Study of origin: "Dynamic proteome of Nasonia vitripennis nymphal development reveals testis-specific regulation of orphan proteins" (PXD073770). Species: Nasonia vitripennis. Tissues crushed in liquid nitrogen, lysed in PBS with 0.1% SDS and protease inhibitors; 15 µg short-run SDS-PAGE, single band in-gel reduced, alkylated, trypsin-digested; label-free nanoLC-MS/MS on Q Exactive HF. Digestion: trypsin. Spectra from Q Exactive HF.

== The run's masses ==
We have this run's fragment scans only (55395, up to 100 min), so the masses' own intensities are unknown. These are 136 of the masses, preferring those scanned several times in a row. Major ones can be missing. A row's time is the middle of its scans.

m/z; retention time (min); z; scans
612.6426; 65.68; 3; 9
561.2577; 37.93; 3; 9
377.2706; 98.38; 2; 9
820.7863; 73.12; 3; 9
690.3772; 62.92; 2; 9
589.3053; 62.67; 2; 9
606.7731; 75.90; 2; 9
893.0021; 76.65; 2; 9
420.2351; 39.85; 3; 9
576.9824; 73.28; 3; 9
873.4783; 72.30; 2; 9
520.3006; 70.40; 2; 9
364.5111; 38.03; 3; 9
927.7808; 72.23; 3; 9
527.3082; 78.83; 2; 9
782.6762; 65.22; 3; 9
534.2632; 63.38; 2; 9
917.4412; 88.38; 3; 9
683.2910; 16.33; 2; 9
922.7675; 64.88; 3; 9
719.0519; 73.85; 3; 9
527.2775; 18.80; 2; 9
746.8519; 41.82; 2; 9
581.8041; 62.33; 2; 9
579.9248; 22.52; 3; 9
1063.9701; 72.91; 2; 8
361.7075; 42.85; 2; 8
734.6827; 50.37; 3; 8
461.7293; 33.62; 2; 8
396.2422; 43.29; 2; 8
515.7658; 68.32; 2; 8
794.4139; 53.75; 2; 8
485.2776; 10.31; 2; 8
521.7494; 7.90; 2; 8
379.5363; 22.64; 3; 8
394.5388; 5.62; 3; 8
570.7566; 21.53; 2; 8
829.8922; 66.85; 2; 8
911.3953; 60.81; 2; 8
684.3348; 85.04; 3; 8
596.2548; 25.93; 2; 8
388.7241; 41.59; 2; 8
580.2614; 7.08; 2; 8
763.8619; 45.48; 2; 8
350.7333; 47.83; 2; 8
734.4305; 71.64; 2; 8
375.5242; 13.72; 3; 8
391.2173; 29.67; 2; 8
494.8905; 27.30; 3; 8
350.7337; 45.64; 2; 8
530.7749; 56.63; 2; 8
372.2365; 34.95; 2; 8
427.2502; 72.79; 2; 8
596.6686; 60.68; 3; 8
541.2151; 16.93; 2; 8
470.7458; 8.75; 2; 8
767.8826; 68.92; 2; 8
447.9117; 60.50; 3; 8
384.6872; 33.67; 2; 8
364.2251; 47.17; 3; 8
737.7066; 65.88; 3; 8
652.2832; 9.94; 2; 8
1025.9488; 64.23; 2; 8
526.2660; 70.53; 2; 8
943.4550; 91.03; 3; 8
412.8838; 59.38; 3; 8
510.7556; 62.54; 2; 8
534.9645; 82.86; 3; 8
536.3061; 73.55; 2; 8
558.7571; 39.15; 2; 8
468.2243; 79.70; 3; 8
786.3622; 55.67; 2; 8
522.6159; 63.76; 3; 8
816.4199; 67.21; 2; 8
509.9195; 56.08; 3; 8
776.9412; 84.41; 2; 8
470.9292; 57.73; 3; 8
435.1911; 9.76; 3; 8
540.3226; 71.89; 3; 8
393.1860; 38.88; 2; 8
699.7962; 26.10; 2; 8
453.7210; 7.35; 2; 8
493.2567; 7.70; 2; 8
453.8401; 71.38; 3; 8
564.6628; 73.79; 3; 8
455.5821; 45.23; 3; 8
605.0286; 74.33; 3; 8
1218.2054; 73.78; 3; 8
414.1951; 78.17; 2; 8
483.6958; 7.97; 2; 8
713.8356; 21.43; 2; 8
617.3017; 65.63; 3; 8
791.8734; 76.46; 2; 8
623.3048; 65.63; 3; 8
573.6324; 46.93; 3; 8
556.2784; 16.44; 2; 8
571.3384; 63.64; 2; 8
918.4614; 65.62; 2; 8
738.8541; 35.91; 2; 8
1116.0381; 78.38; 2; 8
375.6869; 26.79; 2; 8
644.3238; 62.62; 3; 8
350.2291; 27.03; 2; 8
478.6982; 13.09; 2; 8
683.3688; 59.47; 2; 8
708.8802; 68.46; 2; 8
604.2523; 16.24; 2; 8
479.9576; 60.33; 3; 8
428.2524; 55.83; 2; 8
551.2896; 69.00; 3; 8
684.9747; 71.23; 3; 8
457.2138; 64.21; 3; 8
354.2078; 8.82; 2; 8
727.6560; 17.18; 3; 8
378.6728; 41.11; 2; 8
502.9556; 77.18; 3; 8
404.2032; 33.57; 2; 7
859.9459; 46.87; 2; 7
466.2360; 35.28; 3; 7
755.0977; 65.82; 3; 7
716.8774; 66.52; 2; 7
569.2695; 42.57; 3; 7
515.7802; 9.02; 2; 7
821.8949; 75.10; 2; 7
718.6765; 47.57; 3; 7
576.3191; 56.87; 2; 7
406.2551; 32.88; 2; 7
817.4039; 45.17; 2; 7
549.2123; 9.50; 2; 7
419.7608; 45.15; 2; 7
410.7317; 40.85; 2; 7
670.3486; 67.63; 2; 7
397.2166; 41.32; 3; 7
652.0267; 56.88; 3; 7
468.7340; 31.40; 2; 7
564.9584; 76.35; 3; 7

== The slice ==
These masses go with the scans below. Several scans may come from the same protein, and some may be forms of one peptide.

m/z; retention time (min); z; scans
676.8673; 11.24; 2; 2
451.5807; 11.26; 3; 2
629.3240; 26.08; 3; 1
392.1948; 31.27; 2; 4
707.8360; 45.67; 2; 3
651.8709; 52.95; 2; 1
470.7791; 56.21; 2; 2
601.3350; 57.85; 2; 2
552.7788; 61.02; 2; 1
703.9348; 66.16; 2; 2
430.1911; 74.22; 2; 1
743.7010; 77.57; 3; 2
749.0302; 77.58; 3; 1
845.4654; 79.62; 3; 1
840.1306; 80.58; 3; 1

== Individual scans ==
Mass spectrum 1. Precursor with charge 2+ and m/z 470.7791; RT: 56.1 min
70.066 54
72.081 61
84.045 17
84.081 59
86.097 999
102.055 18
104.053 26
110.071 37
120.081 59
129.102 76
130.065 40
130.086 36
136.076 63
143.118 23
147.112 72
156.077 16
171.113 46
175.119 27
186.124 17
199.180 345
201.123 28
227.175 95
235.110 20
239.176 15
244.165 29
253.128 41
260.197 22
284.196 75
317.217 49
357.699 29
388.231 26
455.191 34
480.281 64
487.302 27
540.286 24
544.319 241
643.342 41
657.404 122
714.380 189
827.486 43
Ranked matches:
#1 LLAYYGLK, probability 0.99
Fragment assignments:
84.08,K-NH3 immonium
86.10,L/I immonium
129.10,y1-H2O
130.09,y1-NH3
136.08,Y immonium
143.12,int(GL-CO)
147.11,y1
171.11,int(GL)
199.18,a2
227.18,b2
260.20,y2
317.22,y3
357.70,y6²⁺
455.19,int(AYYG)
480.28,y4
643.34,y5
714.38,y6

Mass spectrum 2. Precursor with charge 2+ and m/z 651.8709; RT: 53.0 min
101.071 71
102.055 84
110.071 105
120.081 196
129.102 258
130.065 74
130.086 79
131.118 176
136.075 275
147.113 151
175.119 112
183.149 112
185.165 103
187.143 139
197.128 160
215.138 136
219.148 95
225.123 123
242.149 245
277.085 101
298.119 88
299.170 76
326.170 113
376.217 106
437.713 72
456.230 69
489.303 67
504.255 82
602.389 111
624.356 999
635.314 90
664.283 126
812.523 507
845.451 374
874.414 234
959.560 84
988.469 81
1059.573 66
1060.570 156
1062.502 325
Ranked matches:
#1 LTEM[+15.9949]PILLTQK, probability 0.99
Fragment assignments:
101.07,Q immonium
102.06,E immonium
129.10,y1-H2O
130.09,y1-NH3
147.11,y1
187.14,a2
197.13,b2-H2O
215.14,b2
326.17,b3-H2O
376.22,y3
489.30,y4
602.39,y5
812.52,y7
959.56,y8
Likely interfering peptide: IQGC[+57.0215]PLFESPR/2 at m/z 652.33, with y1 175.12, b2 242.15, b3 299.17, y5 635.31, y7 845.45, y9 1062.50

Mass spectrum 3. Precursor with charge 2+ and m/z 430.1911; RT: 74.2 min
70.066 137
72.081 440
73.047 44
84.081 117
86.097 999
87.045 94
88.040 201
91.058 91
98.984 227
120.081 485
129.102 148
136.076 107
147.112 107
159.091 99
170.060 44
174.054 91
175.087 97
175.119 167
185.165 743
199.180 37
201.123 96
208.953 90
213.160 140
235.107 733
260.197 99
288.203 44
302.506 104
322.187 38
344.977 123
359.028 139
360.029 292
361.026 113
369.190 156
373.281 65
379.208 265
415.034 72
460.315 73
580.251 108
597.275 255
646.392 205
Ranked matches: unidentified

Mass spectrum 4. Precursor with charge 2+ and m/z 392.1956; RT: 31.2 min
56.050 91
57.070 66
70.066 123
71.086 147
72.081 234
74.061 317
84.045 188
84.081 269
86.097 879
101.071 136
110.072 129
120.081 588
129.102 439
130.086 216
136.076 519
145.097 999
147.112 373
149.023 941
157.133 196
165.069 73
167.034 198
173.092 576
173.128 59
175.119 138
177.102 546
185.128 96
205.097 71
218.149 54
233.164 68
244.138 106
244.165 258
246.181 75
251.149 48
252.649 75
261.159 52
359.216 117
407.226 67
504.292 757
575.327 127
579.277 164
Ranked matches: no confident match

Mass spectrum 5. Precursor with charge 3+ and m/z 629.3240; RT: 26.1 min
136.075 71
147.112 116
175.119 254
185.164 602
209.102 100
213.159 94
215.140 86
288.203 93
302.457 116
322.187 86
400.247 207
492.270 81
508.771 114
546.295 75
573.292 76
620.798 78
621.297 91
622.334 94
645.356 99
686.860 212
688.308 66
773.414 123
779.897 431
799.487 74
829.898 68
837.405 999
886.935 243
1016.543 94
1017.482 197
Ranked matches:
#1 IVDGEETLDDGSKRPVR, probability 0.90
Fragment assignments:
175.12,y1
185.16,a2
213.16,b2
215.14,int(TL)
400.25,y7²⁺
622.33,y11²⁺
686.86,y12²⁺
779.90,y14²⁺
799.49,y7
837.41,y15²⁺
886.94,y16²⁺

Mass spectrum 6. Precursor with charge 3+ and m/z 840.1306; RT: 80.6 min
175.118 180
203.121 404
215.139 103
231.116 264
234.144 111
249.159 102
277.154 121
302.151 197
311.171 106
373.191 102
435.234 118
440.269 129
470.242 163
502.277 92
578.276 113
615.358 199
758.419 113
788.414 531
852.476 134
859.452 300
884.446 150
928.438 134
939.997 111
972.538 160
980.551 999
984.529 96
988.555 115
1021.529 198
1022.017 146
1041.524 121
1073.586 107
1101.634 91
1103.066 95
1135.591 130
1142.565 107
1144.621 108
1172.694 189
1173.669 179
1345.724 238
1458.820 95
Ranked matches:
#1 MVAASVPPGHILPLYIAPLTNESK, probability 0.99
Fragment assignments:
203.12,a2
215.14,int(LT)
231.12,b2
234.14,y2
249.16,int(LY-CO)
277.15,int(LY)
302.15,b3
373.19,b4
502.28,int(PPGHI)
578.28,y5
615.36,int(PPGHIL)
788.41,y7
859.45,y8
972.54,y9
980.55,y18²⁺
1073.59,y20²⁺
1135.59,y10
1144.62,y22²⁺
1345.72,y12
1458.82,y13

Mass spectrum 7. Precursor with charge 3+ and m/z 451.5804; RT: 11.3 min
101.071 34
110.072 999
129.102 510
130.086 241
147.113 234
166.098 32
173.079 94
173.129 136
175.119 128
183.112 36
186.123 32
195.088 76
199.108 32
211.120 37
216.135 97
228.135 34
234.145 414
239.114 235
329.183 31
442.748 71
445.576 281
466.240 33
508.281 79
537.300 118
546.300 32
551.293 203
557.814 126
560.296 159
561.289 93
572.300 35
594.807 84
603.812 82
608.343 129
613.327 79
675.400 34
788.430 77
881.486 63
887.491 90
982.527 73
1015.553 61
Ranked matches:
#1 HTVQVARPTESK, probability 0.99
Fragment assignments:
101.07,Q immonium
110.07,H immonium
129.10,y1-H2O
130.09,y1-NH3
147.11,y1
199.11,int(PT)
211.12,a2
216.14,y2-H2O
228.14,int(VQ)
234.15,y2
239.11,b2
329.18,int(TVQ)
445.58,p-H2O³⁺
466.24,b4
508.28,y9²⁺
551.29,b10-H2O²⁺
557.81,y10²⁺
560.30,b10²⁺
561.29,y5
594.81,b11-H2O²⁺
603.81,b11²⁺
608.34,y11²⁺
788.43,y7
887.49,y8
1015.55,y9

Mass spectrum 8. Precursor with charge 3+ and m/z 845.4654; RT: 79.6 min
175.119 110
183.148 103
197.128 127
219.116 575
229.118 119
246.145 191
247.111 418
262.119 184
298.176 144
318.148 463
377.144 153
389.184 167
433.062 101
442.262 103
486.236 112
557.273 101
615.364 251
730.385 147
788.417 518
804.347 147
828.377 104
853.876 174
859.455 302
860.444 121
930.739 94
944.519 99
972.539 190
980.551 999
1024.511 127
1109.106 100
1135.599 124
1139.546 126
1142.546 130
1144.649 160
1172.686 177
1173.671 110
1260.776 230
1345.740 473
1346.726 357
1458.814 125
Relative to scan 6, the neutral mass is about 16.00 Da heavier. Shared peaks include that scan's y7, y8, y9, y10, y12, y13 and y18²⁺. Shifted by that mass: scan 6's b3 to 318.15.
Ranked matches:
#1 M[+15.9949]VAASVPPGHILPLYIAPLTNESK, probability 0.90
Fragment assignments:
197.13,int(VP)
219.12,a2
247.11,b2
318.15,b3
389.18,b4
557.27,b6-H2O
615.36,int(PPGHIL)
788.42,y7
859.46,y8
972.54,y9
980.55,y18²⁺
1109.11,y21²⁺
1135.60,y10
1144.65,y22²⁺
1345.74,y12
1458.81,y13

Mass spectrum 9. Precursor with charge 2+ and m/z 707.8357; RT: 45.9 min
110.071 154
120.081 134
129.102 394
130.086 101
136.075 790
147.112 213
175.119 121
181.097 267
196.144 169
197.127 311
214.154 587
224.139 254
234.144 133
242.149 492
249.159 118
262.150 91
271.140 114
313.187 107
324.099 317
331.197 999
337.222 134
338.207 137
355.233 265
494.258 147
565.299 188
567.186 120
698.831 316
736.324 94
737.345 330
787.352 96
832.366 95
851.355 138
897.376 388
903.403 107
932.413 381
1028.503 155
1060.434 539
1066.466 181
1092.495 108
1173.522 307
Ranked matches:
#1 QLIYC[+57.0215]GDAYPSK, probability 0.99
Fragment assignments:
129.10,y1-H2O
130.09,y1-NH3
136.08,Y immonium
147.11,y1
214.15,a2
224.14,b2-H2O
234.14,y2
242.15,b2
313.19,y3-H2O
324.10,int(YC[+57.0215])
331.20,y3
337.22,b3-H2O
338.21,b3-NH3
355.23,b3
494.26,y4
565.30,y5
698.83,p-H2O²⁺
737.35,y7
832.37,b7-H2O
897.38,y8
903.40,b8-H2O
1060.43,y9
1066.47,b9-H2O
1173.52,y10

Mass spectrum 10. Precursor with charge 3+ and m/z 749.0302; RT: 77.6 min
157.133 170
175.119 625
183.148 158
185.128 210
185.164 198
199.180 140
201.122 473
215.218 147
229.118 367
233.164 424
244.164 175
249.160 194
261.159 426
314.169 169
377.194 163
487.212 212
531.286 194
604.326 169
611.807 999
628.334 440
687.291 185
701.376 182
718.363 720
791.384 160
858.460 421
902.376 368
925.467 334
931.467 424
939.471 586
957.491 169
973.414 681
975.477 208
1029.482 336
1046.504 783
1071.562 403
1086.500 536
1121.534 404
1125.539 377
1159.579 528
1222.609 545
Ranked matches:
#1 KNDAEESQALLDNVNNLW[+15.9949]R, probability 0.90
Fragment assignments:
157.13,int(AL-CO)
175.12,y1
185.13,int(AL)
201.12,int(LD-CO)
229.12,int(LD)
377.19,y2
487.21,b9²⁺
604.33,y4
628.33,y10-NH3²⁺
687.29,b6
718.36,y5
902.38,b8
931.47,y7
973.41,b9
1029.48,y8-NH3
1046.50,y8
1086.50,b10
1159.58,y9

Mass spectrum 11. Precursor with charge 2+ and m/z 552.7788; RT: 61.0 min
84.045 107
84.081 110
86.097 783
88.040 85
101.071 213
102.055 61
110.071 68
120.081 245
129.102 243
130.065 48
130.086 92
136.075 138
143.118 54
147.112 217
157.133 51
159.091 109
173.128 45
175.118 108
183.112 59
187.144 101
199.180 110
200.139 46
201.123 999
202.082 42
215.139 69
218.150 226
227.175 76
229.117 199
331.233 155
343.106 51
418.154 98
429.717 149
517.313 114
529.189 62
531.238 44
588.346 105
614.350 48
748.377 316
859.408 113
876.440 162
Ranked matches:
#1 DLQC[+57.0215]AWLAK, probability 0.99
Fragment assignments:
84.05,Q-NH3 immonium
84.08,K-NH3 immonium
86.10,L/I immonium
88.04,a1
101.07,Q immonium
129.10,y1-H2O
130.09,y1-NH3
147.11,y1
159.09,W immonium
200.14,y2-H2O
201.12,a2
218.15,y2
229.12,b2
331.23,y3
418.15,int(C[+57.0215]AW)
517.31,y4
531.24,int(C[+57.0215]AWL)
588.35,y5
748.38,y6
859.41,y7-NH3
876.44,y7

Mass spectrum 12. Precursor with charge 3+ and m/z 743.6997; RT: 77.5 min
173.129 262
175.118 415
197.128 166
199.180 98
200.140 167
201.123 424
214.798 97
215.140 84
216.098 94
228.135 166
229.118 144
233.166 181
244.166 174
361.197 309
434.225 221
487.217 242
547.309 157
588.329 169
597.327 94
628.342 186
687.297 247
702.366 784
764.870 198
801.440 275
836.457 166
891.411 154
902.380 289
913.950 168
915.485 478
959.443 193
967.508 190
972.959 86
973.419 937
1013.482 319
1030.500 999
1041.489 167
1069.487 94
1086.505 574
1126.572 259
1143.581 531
Against scan 10, this peptide measures about 15.99 Da lighter. The peaks in common include that scan's b6, b8, b9, b9²⁺, b10 and y1. Shifted by that mass: that scan's y2 to 361.20, y4 to 588.33, y5 to 702.37, y7 to 915.49, y8 to 1030.50.
Ranked matches:
#1 KNDAEESQALLDNVNNLWR, probability 0.99
Fragment assignments:
175.12,y1
200.14,int(NL-CO)
201.12,int(LD-CO)
216.10,int(SQ)
228.14,int(NL)
229.12,int(LD)
361.20,y2
487.22,b9²⁺
588.33,y4
687.30,b6
702.37,y5
801.44,y6
902.38,b8
915.49,y7
973.42,b9
1013.48,y8-NH3
1030.50,y8
1069.49,b10-NH3
1086.51,b10
1126.57,y9-NH3
1143.58,y9

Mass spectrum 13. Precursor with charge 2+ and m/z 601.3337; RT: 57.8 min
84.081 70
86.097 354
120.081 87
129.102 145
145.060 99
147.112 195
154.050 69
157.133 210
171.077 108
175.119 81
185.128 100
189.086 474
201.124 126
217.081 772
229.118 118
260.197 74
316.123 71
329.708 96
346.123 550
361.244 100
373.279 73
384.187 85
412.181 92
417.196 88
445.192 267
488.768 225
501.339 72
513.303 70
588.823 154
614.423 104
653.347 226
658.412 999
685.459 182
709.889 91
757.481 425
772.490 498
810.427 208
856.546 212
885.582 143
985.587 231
Ranked matches:
#1 SEEVVPSITLK, probability 0.90
Fragment assignments:
84.08,K-NH3 immonium
86.10,L/I immonium
129.10,y1-H2O
147.11,y1
189.09,a2
201.12,int(SI)
217.08,b2
229.12,int(EV)
260.20,y2
329.71,y6²⁺
346.12,b3
361.24,y3
417.20,a4
445.19,b4
658.41,y6
757.48,y7
856.55,y8
985.59,y9
Likely interfering peptide: GSGNLSAIQIIK/2 at m/z 600.85, with b2 145.06, b4 316.12, y3 373.28, y4 501.34, y5 614.42, y6 685.46, y7 772.49

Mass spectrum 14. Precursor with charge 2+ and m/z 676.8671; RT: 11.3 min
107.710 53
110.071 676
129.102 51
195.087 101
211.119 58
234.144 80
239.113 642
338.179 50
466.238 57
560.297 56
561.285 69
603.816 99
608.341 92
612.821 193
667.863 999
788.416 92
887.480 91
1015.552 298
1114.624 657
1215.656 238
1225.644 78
The same neutral mass as scan 7, in a different charge state and at about the same time. Shared peaks include that scan's b10²⁺, b11²⁺, y2, y5, y7, y8, y9 and y11²⁺.
Ranked matches:
#1 HTVQVARPTESK, probability 0.99
Fragment assignments:
110.07,H immonium
129.10,y1-H2O
211.12,a2
234.14,y2
239.11,b2
338.18,b3
466.24,b4
560.30,b10²⁺
561.29,y5
603.82,b11²⁺
608.34,y11²⁺
667.86,p-H2O²⁺
788.42,y7
887.48,y8
1015.55,y9
1114.62,y10
1215.66,y11

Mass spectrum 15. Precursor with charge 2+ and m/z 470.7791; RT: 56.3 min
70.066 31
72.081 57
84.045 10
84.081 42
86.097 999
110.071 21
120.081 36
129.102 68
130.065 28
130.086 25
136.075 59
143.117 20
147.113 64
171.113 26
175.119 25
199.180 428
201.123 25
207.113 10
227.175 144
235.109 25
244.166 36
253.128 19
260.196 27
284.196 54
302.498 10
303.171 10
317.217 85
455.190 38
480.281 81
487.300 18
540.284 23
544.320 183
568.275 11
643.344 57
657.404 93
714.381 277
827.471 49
The same precursor as scan 1 and at about the same time. Shared peaks include that scan's b2, y1, y2, y3, y4, y5 and y6.
Ranked matches:
#1 LLAYYGLK, probability 0.99
Fragment assignments:
84.08,K-NH3 immonium
86.10,L/I immonium
129.10,y1-H2O
130.09,y1-NH3
136.08,Y immonium
143.12,int(GL-CO)
147.11,y1
171.11,int(GL)
199.18,a2
207.11,int(AY-CO)
227.18,b2
235.11,int(AY)
260.20,y2
317.22,y3
455.19,int(AYYG)
480.28,y4
643.34,y5
714.38,y6
827.47,y7

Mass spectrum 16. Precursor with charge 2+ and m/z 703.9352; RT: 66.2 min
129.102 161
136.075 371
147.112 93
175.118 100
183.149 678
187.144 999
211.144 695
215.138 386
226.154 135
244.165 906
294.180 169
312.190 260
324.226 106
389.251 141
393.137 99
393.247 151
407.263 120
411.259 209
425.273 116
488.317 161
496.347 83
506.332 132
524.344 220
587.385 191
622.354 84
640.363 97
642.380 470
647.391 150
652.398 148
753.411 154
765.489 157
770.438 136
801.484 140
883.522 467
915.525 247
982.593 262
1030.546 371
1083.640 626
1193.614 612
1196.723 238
Ranked matches:
#1 IPITVIQPSTIPK, probability 0.99
Fragment assignments:
129.10,y1-H2O
147.11,y1
183.15,a2
211.14,b2
226.15,y2-H2O
244.17,y2
294.18,int(PIT-H2O)
312.19,int(PIT)
324.23,b3
407.26,b4-H2O
411.26,int(PITV)
425.27,b4
496.35,a5
506.33,b5-H2O
524.34,b5
642.38,y6
647.39,y12²⁺
652.40,int(PITVIQ)
753.41,y7-NH3
765.49,b7
770.44,y7
883.52,y8
982.59,y9
1083.64,y10
1196.72,y11
Likely interfering peptide: TLYDNVDVVTIR/2 at m/z 704.38, with y1 175.12, b2 215.14, y3 389.25, y4 488.32, y5 587.39, y7 801.48, y8 915.53, y9 1030.55, y10 1193.61

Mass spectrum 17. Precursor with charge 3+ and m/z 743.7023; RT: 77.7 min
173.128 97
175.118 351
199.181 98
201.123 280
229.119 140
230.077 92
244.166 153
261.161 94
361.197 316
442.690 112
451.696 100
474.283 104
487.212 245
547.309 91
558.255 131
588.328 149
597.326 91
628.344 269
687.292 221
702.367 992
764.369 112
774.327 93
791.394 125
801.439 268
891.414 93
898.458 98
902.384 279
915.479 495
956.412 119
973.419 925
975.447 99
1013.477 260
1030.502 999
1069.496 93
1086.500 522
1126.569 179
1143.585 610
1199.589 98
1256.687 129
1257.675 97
The same precursor as scan 12 and at about the same time. Recurring here: scan 12's y1, y2, y4, y5, y6, y7, y8 and y9.
Ranked matches:
#1 KNDAEESQALLDNVNNLWR, probability 0.99
Fragment assignments:
175.12,y1
201.12,int(LD-CO)
229.12,int(LD)
230.08,int(ND)
361.20,y2
442.69,b8-H2O²⁺
451.70,b8²⁺
474.28,y3
487.21,b9²⁺
558.26,b5
588.33,y4
687.29,b6
702.37,y5
764.37,b14²⁺
774.33,b7
801.44,y6
898.46,y7-NH3
902.38,b8
915.48,y7
956.41,b9-NH3
973.42,b9
1013.48,y8-NH3
1030.50,y8
1069.50,b10-NH3
1086.50,b10
1126.57,y9-NH3
1143.59,y9
1199.59,b11
1256.69,y10

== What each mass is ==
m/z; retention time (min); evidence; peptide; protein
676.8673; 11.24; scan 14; HTVQVARPTESK; Tripeptidyl-peptidase 2 (A0A7M7IQV3)
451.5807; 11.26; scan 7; HTVQVARPTESK; Tripeptidyl-peptidase 2 (A0A7M7IQV3)
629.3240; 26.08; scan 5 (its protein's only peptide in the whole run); IVDGEETLDDGSKRPVR; N-acetyltransferase domain-containing protein (A0A7M7HEX4) (rests on one peptide)
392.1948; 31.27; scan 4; unknown; -
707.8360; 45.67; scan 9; QLIYC[+57.0215]GDAYPSK; Tripeptidyl-peptidase 2 (A0A7M7IQV3)
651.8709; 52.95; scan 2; LTEM[+15.9949]PILLTQK; Tripeptidyl-peptidase 2 (A0A7M7IQV3)
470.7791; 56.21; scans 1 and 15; LLAYYGLK; Tripeptidyl-peptidase 2 (A0A7M7IQV3)
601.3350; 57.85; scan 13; SEEVVPSITLK; Tripeptidyl-peptidase 2 (A0A7M7IQV3)
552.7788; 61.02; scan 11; DLQC[+57.0215]AWLAK; Tripeptidyl-peptidase 2 (A0A7M7IQV3)
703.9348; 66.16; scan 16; IPITVIQPSTIPK; Tripeptidyl-peptidase 2 (A0A7M7IQV3)
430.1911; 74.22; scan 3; unknown; -
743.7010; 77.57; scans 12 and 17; KNDAEESQALLDNVNNLWR; Tripeptidyl-peptidase 2 (A0A7M7IQV3)
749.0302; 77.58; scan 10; KNDAEESQALLDNVNNLW[+15.9949]R; Tripeptidyl-peptidase 2 (A0A7M7IQV3)
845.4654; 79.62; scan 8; M[+15.9949]VAASVPPGHILPLYIAPLTNESK; Tripeptidyl-peptidase 2 (A0A7M7IQV3)
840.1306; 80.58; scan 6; MVAASVPPGHILPLYIAPLTNESK; Tripeptidyl-peptidase 2 (A0A7M7IQV3)

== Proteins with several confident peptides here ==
- Scans 1, 2, 6, 7, 8, 9, 10, 11, 12, 13, 14, 15, 16 and 17: 9 peptides of Tripeptidyl-peptidase 2 (100122357, A0A7M7IQV3). These scans cover residues 637-649, 790-812, 874-885, 913-923, 946-969, 1039-1047, 1124-1131 and 1173-1191 of its 1272 residues.